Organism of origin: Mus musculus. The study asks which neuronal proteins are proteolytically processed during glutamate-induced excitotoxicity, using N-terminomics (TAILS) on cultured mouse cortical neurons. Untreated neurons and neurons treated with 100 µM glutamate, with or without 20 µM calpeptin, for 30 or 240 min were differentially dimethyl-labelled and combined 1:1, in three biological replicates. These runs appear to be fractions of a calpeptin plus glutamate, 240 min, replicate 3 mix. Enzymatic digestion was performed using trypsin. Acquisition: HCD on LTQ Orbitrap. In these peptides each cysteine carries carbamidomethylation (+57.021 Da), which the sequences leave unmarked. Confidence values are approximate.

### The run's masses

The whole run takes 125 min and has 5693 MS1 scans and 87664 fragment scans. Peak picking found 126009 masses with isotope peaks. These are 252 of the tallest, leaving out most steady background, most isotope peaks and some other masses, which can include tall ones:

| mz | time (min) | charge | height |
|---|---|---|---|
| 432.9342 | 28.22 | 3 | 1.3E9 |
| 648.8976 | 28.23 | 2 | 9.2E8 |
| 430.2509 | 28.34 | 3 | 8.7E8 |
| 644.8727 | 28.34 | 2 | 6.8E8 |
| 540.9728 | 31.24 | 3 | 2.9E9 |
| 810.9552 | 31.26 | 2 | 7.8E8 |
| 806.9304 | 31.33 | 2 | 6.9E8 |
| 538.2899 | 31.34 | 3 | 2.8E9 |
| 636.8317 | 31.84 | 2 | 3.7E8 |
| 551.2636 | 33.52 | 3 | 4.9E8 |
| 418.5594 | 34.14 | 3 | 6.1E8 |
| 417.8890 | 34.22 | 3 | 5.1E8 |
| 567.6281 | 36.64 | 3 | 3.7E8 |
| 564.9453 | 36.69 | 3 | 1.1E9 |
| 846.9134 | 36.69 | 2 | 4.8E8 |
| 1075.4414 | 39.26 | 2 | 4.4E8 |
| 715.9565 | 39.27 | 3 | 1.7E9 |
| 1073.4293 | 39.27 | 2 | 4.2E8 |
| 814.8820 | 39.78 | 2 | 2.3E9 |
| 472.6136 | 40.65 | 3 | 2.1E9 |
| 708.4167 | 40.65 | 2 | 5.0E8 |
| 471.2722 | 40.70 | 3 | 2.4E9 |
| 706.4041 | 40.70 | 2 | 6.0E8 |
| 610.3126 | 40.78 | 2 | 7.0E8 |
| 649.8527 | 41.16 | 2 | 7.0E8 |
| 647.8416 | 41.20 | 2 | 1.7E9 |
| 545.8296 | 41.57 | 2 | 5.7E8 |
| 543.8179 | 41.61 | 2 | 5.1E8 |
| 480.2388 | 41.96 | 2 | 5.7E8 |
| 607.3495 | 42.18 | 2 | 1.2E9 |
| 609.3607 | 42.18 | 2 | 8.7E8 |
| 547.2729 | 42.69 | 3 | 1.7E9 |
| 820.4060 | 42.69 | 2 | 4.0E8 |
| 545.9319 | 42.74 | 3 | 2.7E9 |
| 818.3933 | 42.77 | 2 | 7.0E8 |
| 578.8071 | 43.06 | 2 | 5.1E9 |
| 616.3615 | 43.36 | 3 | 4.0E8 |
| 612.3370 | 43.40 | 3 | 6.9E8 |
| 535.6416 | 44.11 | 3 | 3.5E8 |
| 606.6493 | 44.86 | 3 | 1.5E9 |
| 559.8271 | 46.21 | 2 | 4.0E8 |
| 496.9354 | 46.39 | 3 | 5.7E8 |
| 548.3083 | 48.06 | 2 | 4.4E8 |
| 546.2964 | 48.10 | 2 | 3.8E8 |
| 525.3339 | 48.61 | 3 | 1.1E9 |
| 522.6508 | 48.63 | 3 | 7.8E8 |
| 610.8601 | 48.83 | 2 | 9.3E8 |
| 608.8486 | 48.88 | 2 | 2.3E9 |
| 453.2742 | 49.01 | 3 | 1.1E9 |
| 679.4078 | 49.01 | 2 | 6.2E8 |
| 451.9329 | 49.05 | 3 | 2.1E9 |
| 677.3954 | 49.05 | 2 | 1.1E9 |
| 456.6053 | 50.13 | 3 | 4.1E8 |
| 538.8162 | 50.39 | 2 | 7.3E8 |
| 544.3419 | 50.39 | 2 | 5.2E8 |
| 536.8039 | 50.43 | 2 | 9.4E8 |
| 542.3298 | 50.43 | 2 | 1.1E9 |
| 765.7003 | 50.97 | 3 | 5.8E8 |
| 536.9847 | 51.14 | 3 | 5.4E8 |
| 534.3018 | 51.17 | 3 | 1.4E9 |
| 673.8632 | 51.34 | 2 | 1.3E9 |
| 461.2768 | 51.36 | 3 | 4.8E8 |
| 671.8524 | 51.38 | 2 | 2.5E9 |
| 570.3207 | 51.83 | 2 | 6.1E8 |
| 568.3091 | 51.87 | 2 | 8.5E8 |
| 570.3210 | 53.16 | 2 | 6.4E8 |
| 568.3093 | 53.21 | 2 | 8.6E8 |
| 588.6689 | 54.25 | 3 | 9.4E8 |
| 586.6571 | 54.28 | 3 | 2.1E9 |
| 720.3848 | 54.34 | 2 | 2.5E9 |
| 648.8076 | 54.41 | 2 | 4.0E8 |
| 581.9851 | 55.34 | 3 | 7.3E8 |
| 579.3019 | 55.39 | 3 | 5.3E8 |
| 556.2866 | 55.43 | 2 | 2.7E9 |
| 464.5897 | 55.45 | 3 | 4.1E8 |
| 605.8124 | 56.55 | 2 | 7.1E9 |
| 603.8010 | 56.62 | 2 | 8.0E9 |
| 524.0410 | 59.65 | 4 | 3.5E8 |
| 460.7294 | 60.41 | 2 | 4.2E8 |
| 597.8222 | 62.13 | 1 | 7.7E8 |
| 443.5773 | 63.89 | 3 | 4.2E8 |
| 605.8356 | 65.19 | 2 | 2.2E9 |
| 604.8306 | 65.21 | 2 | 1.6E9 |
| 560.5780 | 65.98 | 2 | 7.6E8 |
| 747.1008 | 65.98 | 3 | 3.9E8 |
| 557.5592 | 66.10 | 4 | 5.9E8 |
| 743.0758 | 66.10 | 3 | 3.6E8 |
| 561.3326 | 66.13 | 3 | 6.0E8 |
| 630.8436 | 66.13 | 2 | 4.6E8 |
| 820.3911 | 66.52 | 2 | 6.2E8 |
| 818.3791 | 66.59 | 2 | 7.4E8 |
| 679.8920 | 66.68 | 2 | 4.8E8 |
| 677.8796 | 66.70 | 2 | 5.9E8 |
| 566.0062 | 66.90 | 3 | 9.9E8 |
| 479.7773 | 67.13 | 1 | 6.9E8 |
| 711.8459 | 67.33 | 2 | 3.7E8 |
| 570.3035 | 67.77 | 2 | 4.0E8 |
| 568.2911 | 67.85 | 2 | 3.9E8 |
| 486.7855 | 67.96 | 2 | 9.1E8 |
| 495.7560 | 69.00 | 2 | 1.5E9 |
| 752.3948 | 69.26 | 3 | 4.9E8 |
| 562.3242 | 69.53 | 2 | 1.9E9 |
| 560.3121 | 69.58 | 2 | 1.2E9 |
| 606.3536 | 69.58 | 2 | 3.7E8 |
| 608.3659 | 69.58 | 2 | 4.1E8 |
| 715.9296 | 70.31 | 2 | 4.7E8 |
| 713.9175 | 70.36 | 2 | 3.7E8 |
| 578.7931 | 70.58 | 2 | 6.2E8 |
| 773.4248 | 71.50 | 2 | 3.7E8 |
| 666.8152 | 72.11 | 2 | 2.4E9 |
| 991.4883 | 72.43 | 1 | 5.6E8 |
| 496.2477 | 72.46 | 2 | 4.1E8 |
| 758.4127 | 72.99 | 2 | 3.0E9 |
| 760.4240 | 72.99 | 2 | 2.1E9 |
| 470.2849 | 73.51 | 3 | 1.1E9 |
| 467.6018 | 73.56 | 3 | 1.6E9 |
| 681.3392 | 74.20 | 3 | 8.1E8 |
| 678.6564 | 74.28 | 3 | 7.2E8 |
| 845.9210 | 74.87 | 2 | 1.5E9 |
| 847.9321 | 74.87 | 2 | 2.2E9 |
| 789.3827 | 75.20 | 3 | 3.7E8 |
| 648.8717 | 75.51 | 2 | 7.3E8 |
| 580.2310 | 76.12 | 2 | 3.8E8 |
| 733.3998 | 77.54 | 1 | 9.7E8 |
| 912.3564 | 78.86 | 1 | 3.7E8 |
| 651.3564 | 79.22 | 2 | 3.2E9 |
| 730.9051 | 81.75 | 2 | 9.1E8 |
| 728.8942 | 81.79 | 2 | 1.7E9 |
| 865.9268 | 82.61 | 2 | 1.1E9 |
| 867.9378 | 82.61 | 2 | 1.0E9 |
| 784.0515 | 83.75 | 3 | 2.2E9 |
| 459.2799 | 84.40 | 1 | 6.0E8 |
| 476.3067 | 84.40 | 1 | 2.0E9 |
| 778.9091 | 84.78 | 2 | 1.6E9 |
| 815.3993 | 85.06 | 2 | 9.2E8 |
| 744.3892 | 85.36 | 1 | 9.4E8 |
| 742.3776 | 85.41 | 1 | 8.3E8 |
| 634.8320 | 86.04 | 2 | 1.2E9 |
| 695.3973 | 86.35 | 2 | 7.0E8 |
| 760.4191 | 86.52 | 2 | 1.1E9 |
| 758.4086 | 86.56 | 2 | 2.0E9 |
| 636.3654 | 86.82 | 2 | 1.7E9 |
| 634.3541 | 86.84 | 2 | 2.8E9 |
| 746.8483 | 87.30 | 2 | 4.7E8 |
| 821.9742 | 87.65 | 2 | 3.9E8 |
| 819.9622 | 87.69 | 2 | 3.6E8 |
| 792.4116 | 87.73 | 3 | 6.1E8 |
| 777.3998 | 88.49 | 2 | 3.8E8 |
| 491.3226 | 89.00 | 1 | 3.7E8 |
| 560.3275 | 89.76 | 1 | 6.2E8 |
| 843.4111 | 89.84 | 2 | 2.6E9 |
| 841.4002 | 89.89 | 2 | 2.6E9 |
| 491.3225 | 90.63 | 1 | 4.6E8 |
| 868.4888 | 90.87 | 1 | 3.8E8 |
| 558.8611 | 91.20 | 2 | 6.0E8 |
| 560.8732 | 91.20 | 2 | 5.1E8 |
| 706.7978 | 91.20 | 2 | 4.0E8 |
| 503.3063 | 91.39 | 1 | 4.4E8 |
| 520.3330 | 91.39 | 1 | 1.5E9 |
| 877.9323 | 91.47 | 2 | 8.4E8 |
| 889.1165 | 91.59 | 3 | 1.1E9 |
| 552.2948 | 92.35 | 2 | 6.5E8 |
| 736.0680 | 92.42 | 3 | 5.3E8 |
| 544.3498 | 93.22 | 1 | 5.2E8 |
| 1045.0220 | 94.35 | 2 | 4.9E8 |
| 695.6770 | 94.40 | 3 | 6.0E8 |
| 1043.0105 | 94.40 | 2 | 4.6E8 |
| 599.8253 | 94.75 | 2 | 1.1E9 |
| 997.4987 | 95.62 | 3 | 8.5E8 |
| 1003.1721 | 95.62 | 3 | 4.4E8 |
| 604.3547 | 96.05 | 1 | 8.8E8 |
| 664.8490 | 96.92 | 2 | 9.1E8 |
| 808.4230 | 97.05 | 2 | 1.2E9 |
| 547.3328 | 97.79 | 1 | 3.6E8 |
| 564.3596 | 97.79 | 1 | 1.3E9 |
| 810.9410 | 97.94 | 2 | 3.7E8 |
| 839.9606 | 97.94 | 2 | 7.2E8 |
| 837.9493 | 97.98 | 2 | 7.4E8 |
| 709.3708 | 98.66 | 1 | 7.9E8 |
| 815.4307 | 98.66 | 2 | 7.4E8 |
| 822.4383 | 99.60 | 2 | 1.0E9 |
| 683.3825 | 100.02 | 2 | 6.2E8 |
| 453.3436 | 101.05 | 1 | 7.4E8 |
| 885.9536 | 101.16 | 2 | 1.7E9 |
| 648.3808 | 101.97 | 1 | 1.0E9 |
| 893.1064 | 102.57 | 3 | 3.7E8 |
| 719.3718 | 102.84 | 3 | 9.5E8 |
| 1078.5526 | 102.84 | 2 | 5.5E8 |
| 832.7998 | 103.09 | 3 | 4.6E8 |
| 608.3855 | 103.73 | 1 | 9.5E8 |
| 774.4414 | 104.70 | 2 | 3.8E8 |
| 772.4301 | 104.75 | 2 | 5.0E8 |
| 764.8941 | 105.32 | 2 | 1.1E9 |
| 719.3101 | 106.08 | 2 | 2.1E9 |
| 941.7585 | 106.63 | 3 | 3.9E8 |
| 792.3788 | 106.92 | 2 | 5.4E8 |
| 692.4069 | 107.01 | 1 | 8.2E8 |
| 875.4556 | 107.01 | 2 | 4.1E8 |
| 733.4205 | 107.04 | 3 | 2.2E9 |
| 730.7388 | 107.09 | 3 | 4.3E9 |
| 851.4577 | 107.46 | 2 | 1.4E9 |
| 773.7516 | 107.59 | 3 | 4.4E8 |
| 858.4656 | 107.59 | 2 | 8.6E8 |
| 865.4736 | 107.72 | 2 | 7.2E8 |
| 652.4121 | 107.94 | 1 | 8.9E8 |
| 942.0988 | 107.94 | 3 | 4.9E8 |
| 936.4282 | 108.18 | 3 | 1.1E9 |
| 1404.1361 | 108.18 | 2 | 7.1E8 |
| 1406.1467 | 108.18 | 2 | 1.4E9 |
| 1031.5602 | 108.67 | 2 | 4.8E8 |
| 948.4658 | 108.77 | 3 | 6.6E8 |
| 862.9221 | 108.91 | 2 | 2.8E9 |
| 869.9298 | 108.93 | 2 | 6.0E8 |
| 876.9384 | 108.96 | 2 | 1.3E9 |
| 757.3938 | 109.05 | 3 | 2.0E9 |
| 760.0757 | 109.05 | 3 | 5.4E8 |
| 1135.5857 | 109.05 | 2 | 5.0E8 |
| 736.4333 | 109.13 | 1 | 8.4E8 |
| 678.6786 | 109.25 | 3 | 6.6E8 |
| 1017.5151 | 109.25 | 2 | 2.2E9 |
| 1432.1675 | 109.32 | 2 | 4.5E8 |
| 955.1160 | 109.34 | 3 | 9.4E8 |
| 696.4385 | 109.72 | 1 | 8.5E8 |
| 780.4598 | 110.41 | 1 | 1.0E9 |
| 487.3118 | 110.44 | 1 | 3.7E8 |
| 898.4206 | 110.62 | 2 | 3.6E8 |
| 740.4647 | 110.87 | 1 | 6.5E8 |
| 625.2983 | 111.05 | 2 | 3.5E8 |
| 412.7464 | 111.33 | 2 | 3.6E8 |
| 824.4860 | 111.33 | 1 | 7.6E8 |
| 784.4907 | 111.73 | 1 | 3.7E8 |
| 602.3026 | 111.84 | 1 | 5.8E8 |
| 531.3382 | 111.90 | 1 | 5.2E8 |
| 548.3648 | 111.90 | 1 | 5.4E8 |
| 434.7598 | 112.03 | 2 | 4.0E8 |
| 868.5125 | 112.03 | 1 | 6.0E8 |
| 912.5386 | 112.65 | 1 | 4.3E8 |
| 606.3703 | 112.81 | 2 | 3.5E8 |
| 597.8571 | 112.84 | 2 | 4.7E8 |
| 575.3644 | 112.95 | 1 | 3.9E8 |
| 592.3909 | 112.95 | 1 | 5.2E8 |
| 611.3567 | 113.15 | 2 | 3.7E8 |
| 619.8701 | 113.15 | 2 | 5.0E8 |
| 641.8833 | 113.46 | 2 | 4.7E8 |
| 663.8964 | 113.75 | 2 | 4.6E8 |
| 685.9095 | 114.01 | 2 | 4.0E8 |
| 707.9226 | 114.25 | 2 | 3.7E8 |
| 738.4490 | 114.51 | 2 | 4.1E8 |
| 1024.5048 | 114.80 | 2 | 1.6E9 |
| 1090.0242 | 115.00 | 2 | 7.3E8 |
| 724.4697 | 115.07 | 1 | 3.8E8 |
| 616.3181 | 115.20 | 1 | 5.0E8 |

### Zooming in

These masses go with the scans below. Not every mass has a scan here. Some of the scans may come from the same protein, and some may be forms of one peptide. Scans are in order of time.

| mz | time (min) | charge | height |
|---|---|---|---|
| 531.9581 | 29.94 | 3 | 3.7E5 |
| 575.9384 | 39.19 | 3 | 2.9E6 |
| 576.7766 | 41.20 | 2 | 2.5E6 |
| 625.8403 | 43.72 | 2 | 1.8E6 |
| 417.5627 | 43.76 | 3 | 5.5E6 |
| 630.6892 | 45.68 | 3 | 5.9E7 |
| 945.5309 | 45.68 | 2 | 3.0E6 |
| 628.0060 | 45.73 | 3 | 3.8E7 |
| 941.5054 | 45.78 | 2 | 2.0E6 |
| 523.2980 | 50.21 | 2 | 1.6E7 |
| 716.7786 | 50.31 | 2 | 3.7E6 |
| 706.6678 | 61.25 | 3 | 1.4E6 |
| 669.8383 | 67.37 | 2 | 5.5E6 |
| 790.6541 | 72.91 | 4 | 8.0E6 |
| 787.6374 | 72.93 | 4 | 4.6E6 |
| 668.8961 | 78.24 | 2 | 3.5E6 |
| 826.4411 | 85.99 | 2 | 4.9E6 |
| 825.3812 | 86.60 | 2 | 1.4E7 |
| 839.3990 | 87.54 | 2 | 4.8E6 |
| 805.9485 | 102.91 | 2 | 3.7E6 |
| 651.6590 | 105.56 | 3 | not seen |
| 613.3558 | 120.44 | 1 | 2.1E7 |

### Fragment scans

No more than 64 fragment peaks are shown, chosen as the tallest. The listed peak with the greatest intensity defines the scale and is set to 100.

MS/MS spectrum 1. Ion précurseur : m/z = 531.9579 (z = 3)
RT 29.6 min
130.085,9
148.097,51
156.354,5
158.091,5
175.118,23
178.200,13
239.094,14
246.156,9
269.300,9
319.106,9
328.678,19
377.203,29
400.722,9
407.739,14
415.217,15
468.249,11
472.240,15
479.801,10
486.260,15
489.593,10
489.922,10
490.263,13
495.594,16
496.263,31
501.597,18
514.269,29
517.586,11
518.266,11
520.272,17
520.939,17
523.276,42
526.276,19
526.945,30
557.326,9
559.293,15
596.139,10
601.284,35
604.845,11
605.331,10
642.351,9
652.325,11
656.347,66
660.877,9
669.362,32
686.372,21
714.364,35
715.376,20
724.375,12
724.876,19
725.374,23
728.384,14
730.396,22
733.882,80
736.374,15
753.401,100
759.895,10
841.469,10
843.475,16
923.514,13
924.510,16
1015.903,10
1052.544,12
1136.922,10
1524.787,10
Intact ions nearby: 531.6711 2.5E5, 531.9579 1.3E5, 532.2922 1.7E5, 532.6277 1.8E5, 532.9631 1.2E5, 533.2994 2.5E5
Sequence: [Dimethyl]-VEEK[Dimethyl]EGIPPQQQR
Reliability: fairly confident
From: Ubiquitin-like protein NEDD8 (Nedd8, P29595)
Peak assignments:
- 158.09: y1-NH3
- 175.12: y1
- 328.68: y5²⁺
- 377.20: y6²⁺
- 415.22: int EEK[Dimethyl]
- 472.24: int EK[Dimethyl]EG
- 489.59: y12³⁺
- 518.27: y9-NH3²⁺
- 526.28: prec-NH3³⁺
- 559.29: y4
- 604.85: y10²⁺
- 656.35: y5
- 669.36: y11²⁺
- 724.88: y12-H2O²⁺
- 725.37: y12-NH3²⁺
- 728.38: b6
- 733.88: y12²⁺
- 736.37: y6-NH3
- 753.40: y6
- 841.47: b7
- 923.51: y8
- 1052.54: y9

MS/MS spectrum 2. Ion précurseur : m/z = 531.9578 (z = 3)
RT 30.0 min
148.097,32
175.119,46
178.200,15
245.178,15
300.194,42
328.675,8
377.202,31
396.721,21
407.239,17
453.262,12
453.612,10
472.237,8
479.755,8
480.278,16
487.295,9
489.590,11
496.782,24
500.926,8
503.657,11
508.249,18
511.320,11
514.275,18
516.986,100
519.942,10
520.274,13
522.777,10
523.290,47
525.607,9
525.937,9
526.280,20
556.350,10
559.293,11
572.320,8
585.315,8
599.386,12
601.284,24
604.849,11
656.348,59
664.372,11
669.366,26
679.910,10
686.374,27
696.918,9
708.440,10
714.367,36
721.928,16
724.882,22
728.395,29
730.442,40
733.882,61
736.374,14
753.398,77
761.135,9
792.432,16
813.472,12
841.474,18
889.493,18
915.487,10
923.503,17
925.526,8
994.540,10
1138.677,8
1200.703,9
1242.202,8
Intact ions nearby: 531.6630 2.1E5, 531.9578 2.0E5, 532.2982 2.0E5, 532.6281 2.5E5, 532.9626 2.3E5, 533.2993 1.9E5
The same precursor as scan 1 and at about the same time. Recurring here: that scan's y5²⁺, y6, y6²⁺, y8, y10²⁺, y11²⁺, y12²⁺ and y12³⁺.
Sequence: [Dimethyl]-VEEK[Dimethyl]EGIPPQQQR
Reliability: fairly confident
From: Ubiquitin-like protein NEDD8 (Nedd8, P29595)
Peak assignments:
- 175.12: y1
- 328.68: y5²⁺
- 377.20: y6²⁺
- 472.24: int EK[Dimethyl]EG
- 489.59: y12³⁺
- 526.28: prec-NH3³⁺
- 559.29: y4
- 604.85: y10²⁺
- 656.35: y5
- 669.37: y11²⁺
- 724.88: y12-H2O²⁺
- 728.40: b6
- 733.88: y12²⁺
- 736.37: y6-NH3
- 753.40: y6
- 813.47: a7
- 841.47: b7
- 923.50: y8

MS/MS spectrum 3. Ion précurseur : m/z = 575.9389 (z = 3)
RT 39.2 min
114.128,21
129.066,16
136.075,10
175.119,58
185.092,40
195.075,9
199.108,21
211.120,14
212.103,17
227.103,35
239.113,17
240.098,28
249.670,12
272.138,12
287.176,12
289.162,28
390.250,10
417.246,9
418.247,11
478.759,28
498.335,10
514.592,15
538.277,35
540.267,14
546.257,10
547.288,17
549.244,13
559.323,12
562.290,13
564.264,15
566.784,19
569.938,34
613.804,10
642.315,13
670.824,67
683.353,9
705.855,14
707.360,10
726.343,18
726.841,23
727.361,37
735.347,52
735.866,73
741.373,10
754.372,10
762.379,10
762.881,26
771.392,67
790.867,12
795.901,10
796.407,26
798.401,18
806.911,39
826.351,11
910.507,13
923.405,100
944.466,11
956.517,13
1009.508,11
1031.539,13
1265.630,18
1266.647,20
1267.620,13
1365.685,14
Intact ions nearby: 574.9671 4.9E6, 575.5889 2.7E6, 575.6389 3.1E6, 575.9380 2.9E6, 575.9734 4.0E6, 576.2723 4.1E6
Sequence: QQEGGFK[Dimethyl]PNYMENR
Reliability: fairly confident
From: Paraspeckle component 1 (Pspc1, Q8R326)
Peak assignments:
- 136.08: immonium Y
- 175.12: y1
- 239.11: b2-H2O
- 240.10: b2-NH3
- 272.14: y2-NH3
- 289.16: y2
- 418.25: int GGFK[Dimethyl]
- 540.27: y8²⁺
- 549.24: y4
- 569.94: prec-H2O³⁺
- 613.80: y9²⁺
- 642.32: y10²⁺
- 670.82: y11²⁺
- 726.34: y12-H2O²⁺
- 726.84: y12-H2O²⁺+i
- 735.35: y12²⁺
- 790.87: y13-NH3²⁺
- 826.35: y6
- 923.41: y7

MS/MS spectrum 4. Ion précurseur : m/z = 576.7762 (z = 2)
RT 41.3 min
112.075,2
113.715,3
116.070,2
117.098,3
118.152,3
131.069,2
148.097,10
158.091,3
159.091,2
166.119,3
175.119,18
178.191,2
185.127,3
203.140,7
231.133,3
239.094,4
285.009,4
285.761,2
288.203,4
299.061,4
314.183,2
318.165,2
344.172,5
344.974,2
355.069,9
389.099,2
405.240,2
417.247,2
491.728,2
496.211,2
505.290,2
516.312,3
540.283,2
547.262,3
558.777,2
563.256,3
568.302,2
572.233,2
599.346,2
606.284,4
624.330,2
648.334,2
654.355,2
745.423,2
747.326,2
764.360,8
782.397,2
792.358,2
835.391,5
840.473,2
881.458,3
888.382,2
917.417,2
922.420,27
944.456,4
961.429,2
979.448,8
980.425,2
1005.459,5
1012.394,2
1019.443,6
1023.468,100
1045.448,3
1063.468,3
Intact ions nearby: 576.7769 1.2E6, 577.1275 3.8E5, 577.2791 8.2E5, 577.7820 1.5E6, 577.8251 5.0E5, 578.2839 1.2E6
Sequence: [Dimethyl]-TTSAGTGGMWR
Reliability: fairly confident
From: Protein transport protein Sec61 subunit beta (Sec61b, Q9CQS8)
Peak assignments:
- 158.09: y1-NH3
- 159.09: immonium W
- 175.12: y1
- 203.14: a2
- 231.13: b2
- 318.17: b3
- 344.17: y2-NH3
- 606.28: y5
- 747.33: y7-NH3
- 764.36: y7
- 792.36: b9
- 835.39: y8
- 922.42: y9
- 1005.46: y10-H2O
- 1023.47: y10

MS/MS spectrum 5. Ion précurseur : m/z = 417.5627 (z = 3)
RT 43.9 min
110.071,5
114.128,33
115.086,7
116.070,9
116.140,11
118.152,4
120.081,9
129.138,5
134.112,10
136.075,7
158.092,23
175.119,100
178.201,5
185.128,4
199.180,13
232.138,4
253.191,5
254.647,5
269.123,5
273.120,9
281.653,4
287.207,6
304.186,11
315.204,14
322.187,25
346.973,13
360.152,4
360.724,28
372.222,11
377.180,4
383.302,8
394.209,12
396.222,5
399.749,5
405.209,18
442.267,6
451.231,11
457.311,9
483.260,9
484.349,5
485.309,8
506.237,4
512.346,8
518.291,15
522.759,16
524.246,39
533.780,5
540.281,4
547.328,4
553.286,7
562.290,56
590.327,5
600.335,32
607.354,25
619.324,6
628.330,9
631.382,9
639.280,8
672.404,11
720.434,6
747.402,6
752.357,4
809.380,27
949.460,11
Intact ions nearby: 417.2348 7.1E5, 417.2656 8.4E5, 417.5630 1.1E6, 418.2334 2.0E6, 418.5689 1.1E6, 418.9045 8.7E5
Sequence: [Dimethyl]-VGTK[Dimethyl]GLDFSDR
Reliability: fairly confident
From: Dynactin subunit 2 (Dctn2, Q99KJ8)
Peak assignments:
- 120.08: immonium F
- 158.09: y1-NH3
- 175.12: y1
- 185.13: b2
- 273.12: y2-NH3
- 315.20: int GTK[Dimethyl]
- 360.15: y3-NH3
- 372.22: int GTK[Dimethyl]G
- 377.18: y3
- 442.27: int K[Dimethyl]GLD
- 483.26: y8²⁺
- 506.24: y4-H2O
- 524.25: y4
- 533.78: y9²⁺
- 553.29: y10-H2O²⁺
- 562.29: y10²⁺
- 752.36: y6
- 809.38: y7

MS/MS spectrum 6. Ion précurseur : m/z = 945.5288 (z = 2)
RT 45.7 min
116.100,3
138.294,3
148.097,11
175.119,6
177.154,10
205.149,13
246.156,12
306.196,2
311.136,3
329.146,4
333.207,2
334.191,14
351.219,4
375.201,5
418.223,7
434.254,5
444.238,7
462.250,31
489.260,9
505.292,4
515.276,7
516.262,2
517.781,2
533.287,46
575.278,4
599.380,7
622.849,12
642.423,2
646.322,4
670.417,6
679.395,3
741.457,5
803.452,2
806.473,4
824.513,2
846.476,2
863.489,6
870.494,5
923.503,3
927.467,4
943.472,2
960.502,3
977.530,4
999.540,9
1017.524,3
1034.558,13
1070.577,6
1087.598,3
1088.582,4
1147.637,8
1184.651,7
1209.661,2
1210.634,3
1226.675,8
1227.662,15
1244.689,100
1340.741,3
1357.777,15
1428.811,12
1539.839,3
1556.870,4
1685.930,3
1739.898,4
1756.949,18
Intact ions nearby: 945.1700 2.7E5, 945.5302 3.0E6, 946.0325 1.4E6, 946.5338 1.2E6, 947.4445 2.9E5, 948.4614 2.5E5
Sequence: [Dimethyl:2H(4)]-TAEQALPLGNGK[Dimethyl:2H(4)]AAEEAR
Reliability: fairly confident
From: Sodium- and chloride-dependent GABA transporter 3 (Slc6a11, P31650)
Peak assignments:
- 175.12: y1
- 177.15: a2
- 205.15: b2
- 246.16: y2
- 306.20: a3
- 311.14: int AEQ-H2O
- 329.15: int AEQ
- 334.19: b3
- 375.20: y3
- 434.25: a4
- 444.24: b4-H2O
- 462.25: b4
- 505.29: a5
- 515.28: b5-H2O
- 516.26: b5-NH3
- 517.78: y10²⁺
- 533.29: b5
- 575.28: y5
- 599.38: int PLGNGK[Dimethyl:2H(4)]
- 622.85: y12²⁺
- 646.32: y6
- 679.40: y13²⁺
- 806.47: y7
- 863.49: y8
- 960.50: y9-NH3
- 977.53: y9
- 1017.52: y10-NH3
- 1034.56: y10
- 1147.64: y11
- 1226.68: y12-H2O
- 1227.66: y12-NH3
- 1244.69: y12
- 1340.74: y13-NH3
- 1357.78: y13
- 1428.81: y14
- 1539.84: y15-NH3
- 1556.87: y15
- 1756.95: y17

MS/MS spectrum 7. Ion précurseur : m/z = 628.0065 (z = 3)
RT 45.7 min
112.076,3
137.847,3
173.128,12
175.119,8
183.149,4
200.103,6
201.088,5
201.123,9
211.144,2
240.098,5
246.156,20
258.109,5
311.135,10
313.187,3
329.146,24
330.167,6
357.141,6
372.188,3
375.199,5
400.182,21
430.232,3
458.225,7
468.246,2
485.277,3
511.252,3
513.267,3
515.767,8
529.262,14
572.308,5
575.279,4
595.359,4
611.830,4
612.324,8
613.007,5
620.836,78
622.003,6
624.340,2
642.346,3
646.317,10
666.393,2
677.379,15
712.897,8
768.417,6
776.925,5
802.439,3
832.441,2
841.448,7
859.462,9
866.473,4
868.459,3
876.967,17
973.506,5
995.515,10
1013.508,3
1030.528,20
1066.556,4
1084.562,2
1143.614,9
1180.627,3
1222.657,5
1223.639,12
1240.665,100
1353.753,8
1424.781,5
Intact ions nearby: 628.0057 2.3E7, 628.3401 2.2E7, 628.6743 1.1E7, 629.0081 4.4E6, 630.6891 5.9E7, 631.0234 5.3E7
Relative to scan 6, the neutral mass is about 8.05 Da lighter. Recurring here: scan 6's y1, y2, y3, y5 and y6.
Sequence: [Dimethyl]-TAEQALPLGNGK[Dimethyl]AAEEAR
Reliability: fairly confident
From: Sodium- and chloride-dependent GABA transporter 3 (Slc6a11, P31650)
Peak assignments:
- 173.13: a2
- 175.12: y1
- 183.15: int LP-CO
- 200.10: int QA
- 201.09: int AE
- 201.12: b2
- 211.14: int LP
- 240.10: int EQ-H2O
- 246.16: y2
- 258.11: int EQ
- 311.14: int AEQ-H2O
- 313.19: int QAL
- 329.15: int AEQ
- 330.17: b3
- 375.20: y3
- 400.18: int AEQA
- 430.23: y8²⁺
- 458.23: b4
- 511.25: b5-H2O
- 515.77: y10²⁺
- 529.26: b5
- 572.31: y11²⁺
- 575.28: y5
- 595.36: int PLGNGK[Dimethyl]
- 611.83: y12-H2O²⁺
- 612.32: y12-NH3²⁺
- 620.84: y12²⁺
- 622.00: prec-H2O³⁺
- 624.34: b6-H2O
- 642.35: b6
- 646.32: y6
- 677.38: y13²⁺
- 712.90: y14²⁺
- 768.42: y15-NH3²⁺
- 776.93: y15²⁺
- 802.44: y7
- 832.44: y16-H2O²⁺
- 841.45: y16²⁺
- 859.46: y8
- 868.46: y17-NH3²⁺
- 876.97: y17²⁺
- 973.51: y9
- 1013.51: y10-NH3
- 1030.53: y10
- 1143.61: y11
- 1222.66: y12-H2O
- 1223.64: y12-NH3
- 1240.67: y12
- 1353.75: y13
- 1424.78: y14

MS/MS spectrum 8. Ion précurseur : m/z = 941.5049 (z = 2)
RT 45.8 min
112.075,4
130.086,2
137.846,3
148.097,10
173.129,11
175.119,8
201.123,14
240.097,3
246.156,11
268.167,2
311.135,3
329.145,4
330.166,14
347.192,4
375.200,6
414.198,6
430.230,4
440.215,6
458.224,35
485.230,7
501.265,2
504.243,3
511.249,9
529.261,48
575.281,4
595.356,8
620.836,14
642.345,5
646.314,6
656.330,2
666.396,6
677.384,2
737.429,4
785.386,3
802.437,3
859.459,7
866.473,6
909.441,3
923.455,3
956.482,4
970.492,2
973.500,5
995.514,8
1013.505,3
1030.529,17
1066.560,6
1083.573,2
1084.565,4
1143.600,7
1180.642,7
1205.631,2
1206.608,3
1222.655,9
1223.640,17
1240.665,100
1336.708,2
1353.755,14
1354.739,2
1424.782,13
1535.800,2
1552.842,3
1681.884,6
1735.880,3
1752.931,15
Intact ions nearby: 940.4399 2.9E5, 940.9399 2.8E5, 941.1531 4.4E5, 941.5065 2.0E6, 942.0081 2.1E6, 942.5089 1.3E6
The same neutral mass as scan 7, at another charge and at about the same time. Shared peaks include that scan's y9, y10, y11, y12, y12²⁺, y13, y13²⁺ and y14.
Sequence: [Dimethyl]-TAEQALPLGNGK[Dimethyl]AAEEAR
Reliability: fairly confident
From: Sodium- and chloride-dependent GABA transporter 3 (Slc6a11, P31650)
Peak assignments:
- 130.09: b1
- 173.13: a2
- 175.12: y1
- 201.12: b2
- 246.16: y2
- 268.17: int PLG
- 311.14: int AEQ-H2O
- 329.15: int AEQ
- 330.17: b3
- 375.20: y3
- 430.23: a4
- 440.22: b4-H2O
- 458.22: b4
- 501.27: a5
- 504.24: y4
- 511.25: b5-H2O
- 529.26: b5
- 575.28: y5
- 595.36: int PLGNGK[Dimethyl]
- 620.84: y12²⁺
- 642.35: b6
- 646.31: y6
- 677.38: y13²⁺
- 802.44: y7
- 859.46: y8
- 956.48: y9-NH3
- 973.50: y9
- 1013.51: y10-NH3
- 1030.53: y10
- 1143.60: y11
- 1222.66: y12-H2O
- 1223.64: y12-NH3
- 1240.67: y12
- 1336.71: y13-NH3
- 1353.76: y13
- 1424.78: y14
- 1535.80: y15-NH3
- 1552.84: y15
- 1681.88: y16
- 1735.88: y17-NH3
- 1752.93: y17

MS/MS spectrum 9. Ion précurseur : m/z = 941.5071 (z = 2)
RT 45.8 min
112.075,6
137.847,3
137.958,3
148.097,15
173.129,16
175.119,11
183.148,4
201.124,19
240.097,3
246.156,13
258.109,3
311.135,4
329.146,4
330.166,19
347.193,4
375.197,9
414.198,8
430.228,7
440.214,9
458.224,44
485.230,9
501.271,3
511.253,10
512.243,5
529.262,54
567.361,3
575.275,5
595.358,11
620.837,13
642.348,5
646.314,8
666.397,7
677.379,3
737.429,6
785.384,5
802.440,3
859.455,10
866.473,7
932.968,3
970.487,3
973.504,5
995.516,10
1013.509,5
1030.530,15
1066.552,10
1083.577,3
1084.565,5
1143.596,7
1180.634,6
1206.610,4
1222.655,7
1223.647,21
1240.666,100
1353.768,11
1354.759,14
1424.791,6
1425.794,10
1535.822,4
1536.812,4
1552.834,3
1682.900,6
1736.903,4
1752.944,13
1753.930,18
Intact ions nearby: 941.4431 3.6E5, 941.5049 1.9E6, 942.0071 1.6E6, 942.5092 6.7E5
The same neutral mass as scan 7, in a different charge state and at about the same time. The peaks in common include that scan's y9, y10, y11, y12, y12²⁺, y13, y13²⁺ and y14.
Sequence: [Dimethyl]-TAEQALPLGNGK[Dimethyl]AAEEAR
Reliability: fairly confident
From: Sodium- and chloride-dependent GABA transporter 3 (Slc6a11, P31650)
Peak assignments:
- 173.13: a2
- 175.12: y1
- 201.12: b2
- 240.10: int EQ-H2O
- 246.16: y2
- 258.11: int EQ
- 311.14: int AEQ-H2O
- 329.15: int AEQ
- 330.17: b3
- 375.20: y3
- 430.23: a4
- 440.21: b4-H2O
- 458.22: b4
- 511.25: b5-H2O
- 512.24: b5-NH3
- 529.26: b5
- 575.28: y5
- 595.36: int PLGNGK[Dimethyl]
- 620.84: y12²⁺
- 642.35: b6
- 646.31: y6
- 677.38: y13²⁺
- 802.44: y7
- 859.46: y8
- 973.50: y9
- 1013.51: y10-NH3
- 1030.53: y10
- 1143.60: y11
- 1222.66: y12-H2O
- 1223.65: y12-NH3
- 1240.67: y12
- 1353.77: y13
- 1424.79: y14
- 1535.82: y15-NH3
- 1552.83: y15
- 1752.94: y17

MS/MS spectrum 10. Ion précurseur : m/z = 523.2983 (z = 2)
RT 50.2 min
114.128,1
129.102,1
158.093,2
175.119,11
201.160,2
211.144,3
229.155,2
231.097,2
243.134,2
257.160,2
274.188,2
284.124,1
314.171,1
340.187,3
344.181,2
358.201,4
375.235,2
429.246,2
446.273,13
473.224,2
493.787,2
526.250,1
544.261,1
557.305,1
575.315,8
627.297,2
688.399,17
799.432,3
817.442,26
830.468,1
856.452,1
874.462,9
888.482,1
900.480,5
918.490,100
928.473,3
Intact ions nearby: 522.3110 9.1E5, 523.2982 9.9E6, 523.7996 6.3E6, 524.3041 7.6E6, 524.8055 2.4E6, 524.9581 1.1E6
Sequence: no reliable match

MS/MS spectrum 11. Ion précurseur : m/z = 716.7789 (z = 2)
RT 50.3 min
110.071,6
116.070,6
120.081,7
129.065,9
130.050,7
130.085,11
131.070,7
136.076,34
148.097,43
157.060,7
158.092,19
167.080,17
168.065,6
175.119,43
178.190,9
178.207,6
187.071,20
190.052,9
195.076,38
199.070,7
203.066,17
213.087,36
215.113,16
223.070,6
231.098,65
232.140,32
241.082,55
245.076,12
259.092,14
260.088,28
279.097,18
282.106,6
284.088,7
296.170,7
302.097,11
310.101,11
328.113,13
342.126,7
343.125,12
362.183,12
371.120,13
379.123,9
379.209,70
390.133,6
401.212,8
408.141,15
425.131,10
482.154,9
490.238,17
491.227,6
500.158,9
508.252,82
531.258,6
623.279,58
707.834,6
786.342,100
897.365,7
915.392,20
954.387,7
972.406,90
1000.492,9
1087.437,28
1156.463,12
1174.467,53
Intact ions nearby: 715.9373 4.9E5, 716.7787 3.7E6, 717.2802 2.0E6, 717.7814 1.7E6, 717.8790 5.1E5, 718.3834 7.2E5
Sequence: EESDGEYDEFGR
Reliability: confident
From: Zinc finger Ran-binding domain-containing protein 2 (Zranb2, Q9R020)
Peak assignments:
- 120.08: immonium F
- 136.08: immonium Y
- 158.09: y1-NH3
- 175.12: y1
- 187.07: int GE
- 203.07: int SD
- 215.11: y2-NH3
- 231.10: a2
- 232.14: y2
- 241.08: b2-H2O
- 245.08: int DE
- 259.09: b2
- 260.09: int SDG
- 279.10: int YD
- 284.09: int DGE-H2O
- 302.10: int DGE
- 328.11: b3-H2O
- 362.18: y3-NH3
- 379.21: y3
- 390.13: int EYD-H2O
- 408.14: int EYD
- 490.24: y4-H2O
- 491.23: y4-NH3
- 500.16: b5-H2O
- 508.25: y4
- 623.28: y5
- 786.34: y6
- 915.39: y7
- 954.39: y8-H2O
- 972.41: y8
- 1087.44: y9
- 1156.46: y10-H2O
- 1174.47: y10

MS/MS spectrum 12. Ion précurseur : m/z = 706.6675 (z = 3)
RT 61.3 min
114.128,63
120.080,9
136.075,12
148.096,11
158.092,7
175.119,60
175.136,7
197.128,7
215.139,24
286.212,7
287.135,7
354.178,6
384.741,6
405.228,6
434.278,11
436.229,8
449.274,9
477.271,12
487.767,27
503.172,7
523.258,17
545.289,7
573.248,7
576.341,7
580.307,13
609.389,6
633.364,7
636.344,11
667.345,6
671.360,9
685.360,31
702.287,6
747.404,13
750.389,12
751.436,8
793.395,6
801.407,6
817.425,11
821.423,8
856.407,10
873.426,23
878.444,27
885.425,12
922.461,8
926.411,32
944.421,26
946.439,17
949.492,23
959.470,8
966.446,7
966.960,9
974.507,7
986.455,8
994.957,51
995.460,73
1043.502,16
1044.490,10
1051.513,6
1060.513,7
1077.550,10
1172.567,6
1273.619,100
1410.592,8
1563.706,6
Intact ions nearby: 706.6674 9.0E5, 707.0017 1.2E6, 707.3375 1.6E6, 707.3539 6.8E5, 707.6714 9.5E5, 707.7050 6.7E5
Sequence: [Dimethyl]-TGYGGGFNERENVEYIER
Reliability: tentative
From: Zinc finger Ran-binding domain-containing protein 2 (Zranb2, Q9R020), if the peptide is right
Peak assignments:
- 120.08: immonium F
- 136.08: immonium Y
- 158.09: y1-NH3
- 175.12: y1
- 287.14: y2-NH3
- 580.31: y4
- 856.41: y14²⁺
- 922.46: y7
- 966.45: y16²⁺
- 986.46: y17-NH3²⁺
- 994.96: y17²⁺
- 995.46: y17²⁺+i
- 1051.51: y8

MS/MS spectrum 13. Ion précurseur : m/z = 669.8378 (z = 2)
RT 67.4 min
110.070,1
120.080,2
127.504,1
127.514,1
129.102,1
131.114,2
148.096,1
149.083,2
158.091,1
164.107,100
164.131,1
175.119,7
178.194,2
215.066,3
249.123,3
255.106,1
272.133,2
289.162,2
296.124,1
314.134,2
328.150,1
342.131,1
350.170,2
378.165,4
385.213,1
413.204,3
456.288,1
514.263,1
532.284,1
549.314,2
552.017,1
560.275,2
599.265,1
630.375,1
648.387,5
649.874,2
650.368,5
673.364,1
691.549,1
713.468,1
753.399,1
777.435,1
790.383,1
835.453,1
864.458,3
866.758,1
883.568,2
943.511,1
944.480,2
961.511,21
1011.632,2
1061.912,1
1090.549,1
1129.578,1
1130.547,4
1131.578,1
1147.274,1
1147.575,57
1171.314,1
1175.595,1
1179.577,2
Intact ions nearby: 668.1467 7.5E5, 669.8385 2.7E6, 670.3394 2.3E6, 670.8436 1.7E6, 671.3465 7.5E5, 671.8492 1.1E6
Sequence: [Dimethyl]-YGEPSEVFINR
Reliability: fairly confident
From: Paraspeckle component 1 (Pspc1, Q8R326)
Peak assignments:
- 120.08: immonium F
- 158.09: y1-NH3
- 164.11: a1
- 175.12: y1
- 249.12: b2
- 272.13: y2-NH3
- 289.16: y2
- 296.12: int EPS-H2O
- 314.13: int EPS
- 350.17: a3
- 378.17: b3
- 413.20: int PSEV
- 532.28: y4-NH3
- 549.31: y4
- 560.28: int PSEVF
- 648.39: y5
- 864.46: y7
- 944.48: y8-NH3
- 961.51: y8
- 1090.55: y9
- 1130.55: y10-NH3
- 1147.58: y10

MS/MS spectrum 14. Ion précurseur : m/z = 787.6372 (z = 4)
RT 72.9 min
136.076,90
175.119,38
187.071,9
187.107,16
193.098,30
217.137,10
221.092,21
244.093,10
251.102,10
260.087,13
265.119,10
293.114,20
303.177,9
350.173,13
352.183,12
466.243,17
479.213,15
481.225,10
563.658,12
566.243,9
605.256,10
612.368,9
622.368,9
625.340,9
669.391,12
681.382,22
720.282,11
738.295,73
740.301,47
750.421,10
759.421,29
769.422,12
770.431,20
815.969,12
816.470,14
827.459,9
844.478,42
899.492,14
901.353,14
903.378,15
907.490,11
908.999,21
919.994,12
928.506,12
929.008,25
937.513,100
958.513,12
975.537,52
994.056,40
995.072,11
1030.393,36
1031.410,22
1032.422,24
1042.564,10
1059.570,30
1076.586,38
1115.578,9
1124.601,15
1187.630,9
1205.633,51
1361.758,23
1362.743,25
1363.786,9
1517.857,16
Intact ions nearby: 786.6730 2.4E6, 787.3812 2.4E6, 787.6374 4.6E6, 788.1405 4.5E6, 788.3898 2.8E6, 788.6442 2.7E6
Sequence: [Dimethyl]-TGYESGDYEMLGEGLGVK[Dimethyl]ETPQQK[Dimethyl]YQR
Reliability: fairly confident
From: Dynactin subunit 2 (Dctn2, Q99KJ8)
Peak assignments:
- 136.08: immonium Y
- 175.12: y1
- 187.07: int GE
- 187.11: b2
- 193.10: int GY-CO
- 221.09: int GY
- 244.09: int GEG
- 260.09: int SGD
- 265.12: int YE-CO
- 293.11: int YE
- 303.18: y2
- 350.17: b3
- 466.24: y3
- 479.21: b4
- 566.24: b5
- 605.26: b6-H2O
- 622.37: y4
- 625.34: y16³⁺
- 681.38: y10²⁺
- 720.28: b7-H2O
- 738.30: b7
- 750.42: y5
- 759.42: y12²⁺
- 815.97: y13²⁺
- 816.47: y13²⁺+i
- 844.48: y14²⁺
- 901.35: b8
- 909.00: y15²⁺
- 928.51: y16-H2O²⁺
- 929.01: y16-NH3²⁺
- 937.51: y16²⁺
- 958.51: y7-NH3
- 975.54: y7
- 994.06: y17²⁺
- 1030.39: b9
- 1059.57: y18²⁺
- 1076.59: y8
- 1115.58: y19-NH3²⁺
- 1187.63: y9-H2O
- 1205.63: y9
- 1361.76: y10
- 1517.86: y12

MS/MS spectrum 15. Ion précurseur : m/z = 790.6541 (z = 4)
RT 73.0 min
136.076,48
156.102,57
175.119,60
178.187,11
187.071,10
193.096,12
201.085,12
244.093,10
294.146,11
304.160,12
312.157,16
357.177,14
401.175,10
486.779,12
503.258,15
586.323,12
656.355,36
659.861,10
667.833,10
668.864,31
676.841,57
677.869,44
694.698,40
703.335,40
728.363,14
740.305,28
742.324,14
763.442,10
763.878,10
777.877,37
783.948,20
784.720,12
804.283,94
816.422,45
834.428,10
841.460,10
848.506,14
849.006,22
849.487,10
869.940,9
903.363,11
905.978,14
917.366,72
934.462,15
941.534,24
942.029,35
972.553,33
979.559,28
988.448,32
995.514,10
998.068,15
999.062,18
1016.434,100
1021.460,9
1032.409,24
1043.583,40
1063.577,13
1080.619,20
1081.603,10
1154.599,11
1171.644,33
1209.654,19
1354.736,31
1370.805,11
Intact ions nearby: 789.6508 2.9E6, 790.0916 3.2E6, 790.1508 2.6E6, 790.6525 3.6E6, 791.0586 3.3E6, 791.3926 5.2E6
Sequence: [Dimethyl:2H(4)]-TGYESGDYEMLGEGLGVK[Dimethyl:2H(4)]ETPQQK[Dimethyl:2H(4)]YQR
Reliability: tentative
From: Dynactin subunit 2 (Dctn2, Q99KJ8), if the peptide is right
Peak assignments:
- 136.08: immonium Y
- 175.12: y1
- 244.09: int GEG
- 357.18: int LGEG
- 742.32: b7
- 763.44: y12²⁺
- 848.51: y14²⁺
- 849.01: y14²⁺+i
- 941.53: y16²⁺
- 942.03: y16²⁺+i
- 979.56: y7
- 998.07: y17²⁺
- 1016.43: b9-H2O
- 1063.58: y18²⁺
- 1080.62: y8
- 1209.65: y9

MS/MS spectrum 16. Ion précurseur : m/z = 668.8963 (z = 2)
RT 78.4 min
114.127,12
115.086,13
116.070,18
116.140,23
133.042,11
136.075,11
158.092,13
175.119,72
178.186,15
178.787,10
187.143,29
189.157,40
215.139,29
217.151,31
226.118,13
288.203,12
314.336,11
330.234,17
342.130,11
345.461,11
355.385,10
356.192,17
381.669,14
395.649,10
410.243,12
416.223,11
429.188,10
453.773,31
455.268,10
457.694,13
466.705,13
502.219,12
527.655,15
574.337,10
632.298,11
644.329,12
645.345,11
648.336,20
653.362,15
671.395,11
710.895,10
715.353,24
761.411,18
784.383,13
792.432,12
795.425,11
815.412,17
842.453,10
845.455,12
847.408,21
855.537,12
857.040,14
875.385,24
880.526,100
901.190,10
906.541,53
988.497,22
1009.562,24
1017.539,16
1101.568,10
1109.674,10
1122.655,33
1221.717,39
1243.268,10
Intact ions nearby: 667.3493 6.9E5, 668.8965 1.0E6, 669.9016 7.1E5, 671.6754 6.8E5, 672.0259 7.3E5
Sequence: [Dimethyl]-SVIEPLPVTPTR
Reliability: tentative
From: Serine/threonine-protein kinase PAK 1 (Pak1, O88643), if the peptide is right
Peak assignments:
- 116.07: b1
- 158.09: y1-NH3
- 175.12: y1
- 187.14: a2
- 215.14: b2
- 356.19: y3-NH3
- 653.36: y6-NH3
- 880.53: y8
- 1009.56: y9
- 1122.66: y10
- 1221.72: y11

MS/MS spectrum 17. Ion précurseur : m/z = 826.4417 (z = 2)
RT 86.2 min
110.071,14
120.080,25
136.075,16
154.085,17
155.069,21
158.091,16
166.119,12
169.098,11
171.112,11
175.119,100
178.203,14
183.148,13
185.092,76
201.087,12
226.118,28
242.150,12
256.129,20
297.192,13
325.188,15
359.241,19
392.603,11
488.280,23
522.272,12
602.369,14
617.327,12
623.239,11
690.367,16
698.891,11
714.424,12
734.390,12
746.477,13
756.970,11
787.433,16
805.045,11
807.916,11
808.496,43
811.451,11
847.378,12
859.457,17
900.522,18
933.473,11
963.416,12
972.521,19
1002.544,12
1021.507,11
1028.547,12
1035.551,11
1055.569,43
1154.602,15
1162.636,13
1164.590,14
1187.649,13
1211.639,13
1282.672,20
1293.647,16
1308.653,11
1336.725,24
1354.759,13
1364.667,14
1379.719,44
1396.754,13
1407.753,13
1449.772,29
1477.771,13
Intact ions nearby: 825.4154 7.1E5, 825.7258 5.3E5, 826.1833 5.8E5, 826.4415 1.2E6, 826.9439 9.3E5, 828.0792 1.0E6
Sequence: [Acetyl]-AAAPAGVGRLEEEALR
Reliability: confident
From: Coiled-coil domain-containing protein 12 (Ccdc12, Q8R344)
Peak assignments:
- 158.09: y1-NH3
- 169.10: int AP
- 175.12: y1
- 185.09: b2
- 201.09: int EA
- 226.12: int PAG
- 256.13: b3
- 325.19: int PAGV
- 359.24: y3
- 488.28: y4
- 617.33: y5
- 690.37: y13-NH3²⁺
- 698.89: y13²⁺
- 734.39: y14²⁺
- 859.46: y7
- 1035.55: b11
- 1055.57: y9-NH3
- 1154.60: y10-NH3
- 1164.59: b12
- 1211.64: y11-NH3
- 1282.67: y12-NH3
- 1293.65: b13
- 1364.67: b14
- 1379.72: y13-NH3
- 1396.75: y13
- 1449.77: y14-H2O
- 1477.77: b15

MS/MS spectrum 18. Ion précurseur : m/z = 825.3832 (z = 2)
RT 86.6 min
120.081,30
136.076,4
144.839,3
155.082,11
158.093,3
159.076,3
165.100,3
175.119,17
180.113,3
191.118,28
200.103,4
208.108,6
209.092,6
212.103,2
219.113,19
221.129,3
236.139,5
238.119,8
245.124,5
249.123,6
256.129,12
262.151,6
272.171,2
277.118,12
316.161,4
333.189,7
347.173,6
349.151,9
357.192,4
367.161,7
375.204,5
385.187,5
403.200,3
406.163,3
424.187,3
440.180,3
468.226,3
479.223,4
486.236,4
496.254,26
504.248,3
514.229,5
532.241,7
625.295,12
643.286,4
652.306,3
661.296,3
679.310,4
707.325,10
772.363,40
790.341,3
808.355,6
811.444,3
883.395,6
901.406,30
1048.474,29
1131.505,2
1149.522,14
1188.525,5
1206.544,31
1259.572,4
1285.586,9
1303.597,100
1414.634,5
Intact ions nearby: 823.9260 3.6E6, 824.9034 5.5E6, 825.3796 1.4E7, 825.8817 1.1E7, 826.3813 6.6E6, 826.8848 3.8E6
Sequence: FAQPGTFEFEYASR
Reliability: confident
From: Paraspeckle component 1 (Pspc1, Q8R326)
Peak assignments:
- 120.08: immonium F
- 136.08: immonium Y
- 155.08: int PG
- 158.09: y1-NH3
- 159.08: int GT
- 175.12: y1
- 191.12: a2
- 200.10: int AQ
- 219.11: b2
- 221.13: int TF-CO
- 238.12: int PGT-H2O
- 245.12: y2-NH3
- 249.12: int TF
- 256.13: int PGT
- 262.15: y2
- 277.12: int FE
- 316.16: y3-NH3
- 333.19: y3
- 347.17: b3
- 403.20: int PGTF
- 406.16: int EFE
- 424.19: int FEF
- 440.18: int FEY
- 479.22: y4-NH3
- 496.25: y4
- 532.24: int PGTFE
- 625.30: y5
- 652.31: y11²⁺
- 679.31: int PGTFEF
- 707.33: y12-H2O²⁺
- 772.36: y6
- 883.40: y7-H2O
- 901.41: y7
- 1048.47: y8
- 1131.51: y9-H2O
- 1149.52: y9
- 1188.53: y10-H2O
- 1206.54: y10
- 1285.59: y11-H2O
- 1303.60: y11
- 1414.63: y12-NH3

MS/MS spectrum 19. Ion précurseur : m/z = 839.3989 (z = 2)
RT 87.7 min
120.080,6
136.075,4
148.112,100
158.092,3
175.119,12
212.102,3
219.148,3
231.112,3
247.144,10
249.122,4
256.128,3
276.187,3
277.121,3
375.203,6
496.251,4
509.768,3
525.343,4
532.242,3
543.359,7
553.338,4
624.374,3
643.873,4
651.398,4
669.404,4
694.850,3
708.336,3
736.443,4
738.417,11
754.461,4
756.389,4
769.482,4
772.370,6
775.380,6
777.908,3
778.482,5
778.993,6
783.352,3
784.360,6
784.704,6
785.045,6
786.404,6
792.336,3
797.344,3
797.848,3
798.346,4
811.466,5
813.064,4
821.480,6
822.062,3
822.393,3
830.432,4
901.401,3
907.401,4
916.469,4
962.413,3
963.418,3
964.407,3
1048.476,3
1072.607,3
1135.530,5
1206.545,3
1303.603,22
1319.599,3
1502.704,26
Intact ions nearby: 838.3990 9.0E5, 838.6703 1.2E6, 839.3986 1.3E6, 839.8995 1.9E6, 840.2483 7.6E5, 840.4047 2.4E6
Relative to scan 18, the neutral mass is about 28.03 Da heavier. The peaks in common include that scan's y1, y4, y6, y7, y8, y10 and y11. Moved by the same mass: that scan's b2 to 247.14, b3 to 375.20.
Sequence: [Dimethyl]-FAQPGTFEFEYASR
Reliability: fairly confident
From: Paraspeckle component 1 (Pspc1, Q8R326)
Peak assignments:
- 120.08: immonium F
- 136.08: immonium Y
- 148.11: a1
- 158.09: y1-NH3
- 175.12: y1
- 219.15: a2
- 231.11: int TF-H2O
- 247.14: b2
- 249.12: int TF
- 256.13: int PGT
- 375.20: b3
- 496.25: y4
- 532.24: int PGTFE
- 772.37: y6
- 901.40: y7
- 1048.48: y8
- 1206.55: y10
- 1303.60: y11
- 1502.70: y13

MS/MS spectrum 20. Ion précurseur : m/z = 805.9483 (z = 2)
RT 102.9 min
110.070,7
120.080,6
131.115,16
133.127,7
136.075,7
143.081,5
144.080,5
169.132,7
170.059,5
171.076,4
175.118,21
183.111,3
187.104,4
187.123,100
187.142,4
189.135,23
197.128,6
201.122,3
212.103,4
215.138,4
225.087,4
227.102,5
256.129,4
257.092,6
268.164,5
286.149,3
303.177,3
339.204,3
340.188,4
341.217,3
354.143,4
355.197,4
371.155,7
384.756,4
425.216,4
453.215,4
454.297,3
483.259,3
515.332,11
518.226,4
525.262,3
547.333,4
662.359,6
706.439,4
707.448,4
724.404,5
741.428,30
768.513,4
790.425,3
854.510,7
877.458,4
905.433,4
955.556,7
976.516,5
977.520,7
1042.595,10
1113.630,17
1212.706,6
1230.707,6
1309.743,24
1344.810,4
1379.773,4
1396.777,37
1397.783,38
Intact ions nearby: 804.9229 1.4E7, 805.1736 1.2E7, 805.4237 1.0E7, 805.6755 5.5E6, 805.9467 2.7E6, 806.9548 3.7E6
Sequence: [Dimethyl]-WSPVASTLPELVQR
Reliability: fairly confident
From: Dynactin subunit 2 (Dctn2, Q99KJ8)
Peak assignments:
- 169.13: int PV-CO
- 175.12: y1
- 187.12: a1
- 197.13: int PV
- 215.14: int TL
- 227.10: int PE
- 268.16: int PVA
- 286.15: y2-NH3
- 303.18: y2
- 340.19: int LPE
- 341.22: int LVQ
- 355.20: int SPVA
- 515.33: y4
- 724.40: y6-NH3
- 741.43: y6
- 854.51: y7
- 955.56: y8
- 1042.60: y9
- 1113.63: y10
- 1212.71: y11
- 1309.74: y12
- 1379.77: y13-NH3
- 1396.78: y13
- 1397.78: y13+i

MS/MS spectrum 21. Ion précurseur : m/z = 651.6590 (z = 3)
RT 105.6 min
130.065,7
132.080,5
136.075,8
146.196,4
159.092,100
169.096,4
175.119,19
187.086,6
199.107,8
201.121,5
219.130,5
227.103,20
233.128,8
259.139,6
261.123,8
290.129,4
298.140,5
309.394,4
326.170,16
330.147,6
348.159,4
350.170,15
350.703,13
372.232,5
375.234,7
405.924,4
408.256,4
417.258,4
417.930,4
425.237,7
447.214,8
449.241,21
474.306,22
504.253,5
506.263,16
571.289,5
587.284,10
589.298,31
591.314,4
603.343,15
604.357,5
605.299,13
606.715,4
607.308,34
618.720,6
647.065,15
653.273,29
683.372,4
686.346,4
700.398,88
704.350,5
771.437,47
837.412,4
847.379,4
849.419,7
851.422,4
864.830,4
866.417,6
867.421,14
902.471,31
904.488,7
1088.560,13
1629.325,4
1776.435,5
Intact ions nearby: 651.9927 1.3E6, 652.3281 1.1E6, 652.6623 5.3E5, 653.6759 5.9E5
Sequence: [Dimethyl]-STMVGTPYWMAPEVVTR
Reliability: fairly confident
From: Serine/threonine-protein kinase PAK 1 (Pak1, O88643) (or a close relative)
Peak assignments:
- 136.08: immonium Y
- 159.09: immonium W
- 169.10: int AP
- 175.12: y1
- 199.11: b2-H2O
- 227.10: int PE
- 233.13: int PY-CO
- 259.14: y2-NH3
- 261.12: int PY
- 298.14: int APE
- 326.17: int PEV
- 330.15: b3-H2O
- 348.16: b3
- 350.70: y6²⁺
- 375.23: y3
- 425.24: int PEVV
- 474.31: y4
- 504.25: b5
- 587.28: b6-H2O
- 603.34: y5
- 605.30: b6
- 683.37: y6-NH3
- 700.40: y6
- 771.44: y7
- 902.47: y8
- 1088.56: y9

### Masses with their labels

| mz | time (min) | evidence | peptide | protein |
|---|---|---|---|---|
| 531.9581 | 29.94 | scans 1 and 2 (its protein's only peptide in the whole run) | [Dimethyl]-VEEK[Dimethyl]EGIPPQQQR | Nedd8 (rests on one peptide) |
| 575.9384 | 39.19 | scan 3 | QQEGGFK[Dimethyl]PNYMENR | Pspc1 |
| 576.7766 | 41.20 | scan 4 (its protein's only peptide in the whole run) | [Dimethyl]-TTSAGTGGMWR | Sec61b (rests on one peptide) |
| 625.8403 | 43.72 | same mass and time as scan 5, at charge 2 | [Dimethyl]-VGTK[Dimethyl]GLDFSDR | Dctn2 |
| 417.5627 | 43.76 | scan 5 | [Dimethyl]-VGTK[Dimethyl]GLDFSDR | Dctn2 |
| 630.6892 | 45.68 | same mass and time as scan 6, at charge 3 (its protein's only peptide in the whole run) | [Dimethyl:2H(4)]-TAEQALPLGNGK[Dimethyl:2H(4)]AAEEAR | Slc6a11 (rests on one peptide) |
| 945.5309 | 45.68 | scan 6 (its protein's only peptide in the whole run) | [Dimethyl:2H(4)]-TAEQALPLGNGK[Dimethyl:2H(4)]AAEEAR | Slc6a11 (rests on one peptide) |
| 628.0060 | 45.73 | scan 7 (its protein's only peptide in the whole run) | [Dimethyl]-TAEQALPLGNGK[Dimethyl]AAEEAR | Slc6a11 (rests on one peptide) |
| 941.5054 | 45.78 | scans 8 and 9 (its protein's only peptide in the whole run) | [Dimethyl]-TAEQALPLGNGK[Dimethyl]AAEEAR | Slc6a11 (rests on one peptide) |
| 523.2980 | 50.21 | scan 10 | unassigned | - |
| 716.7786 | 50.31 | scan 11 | EESDGEYDEFGR | Zranb2 |
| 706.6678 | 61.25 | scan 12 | [Dimethyl]-TGYGGGFNERENVEYIER (only a guess) | Zranb2, if the peptide is right |
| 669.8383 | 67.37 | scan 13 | [Dimethyl]-YGEPSEVFINR | Pspc1 |
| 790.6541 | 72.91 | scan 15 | [Dimethyl:2H(4)]-TGYESGDYEMLGEGLGVK[Dimethyl:2H(4)]ETPQQK[Dimethyl:2H(4)]YQR (only a guess) | Dctn2, if the peptide is right |
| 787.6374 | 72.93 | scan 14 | [Dimethyl]-TGYESGDYEMLGEGLGVK[Dimethyl]ETPQQK[Dimethyl]YQR | Dctn2 |
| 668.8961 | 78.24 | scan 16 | [Dimethyl]-SVIEPLPVTPTR (only a guess) | Pak1, if the peptide is right |
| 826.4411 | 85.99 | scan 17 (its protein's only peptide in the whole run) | [Acetyl]-AAAPAGVGRLEEEALR | Ccdc12 (rests on one peptide) |
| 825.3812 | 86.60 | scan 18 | FAQPGTFEFEYASR | Pspc1 |
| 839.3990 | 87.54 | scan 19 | [Dimethyl]-FAQPGTFEFEYASR | Pspc1 |
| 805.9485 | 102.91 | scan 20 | [Dimethyl]-WSPVASTLPELVQR | Dctn2 |
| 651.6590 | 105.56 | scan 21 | [Dimethyl]-STMVGTPYWMAPEVVTR | Pak1 (or a close relative) |
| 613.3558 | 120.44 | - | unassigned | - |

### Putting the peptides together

- Scans 3, 13, 18 and 19: 3 peptides of Paraspeckle component 1 (Pspc1, Q8R326). These scans cover residues 104-114, 264-277 and 374-387 of its 523 residues.
- Scans 5, 14 and 20: 3 peptides of Dynactin subunit 2 (Dctn2, Q99KJ8). These scans cover residues 62-72, 79-105 and 320-333 of its 402 residues. Scan 15 may belong here too.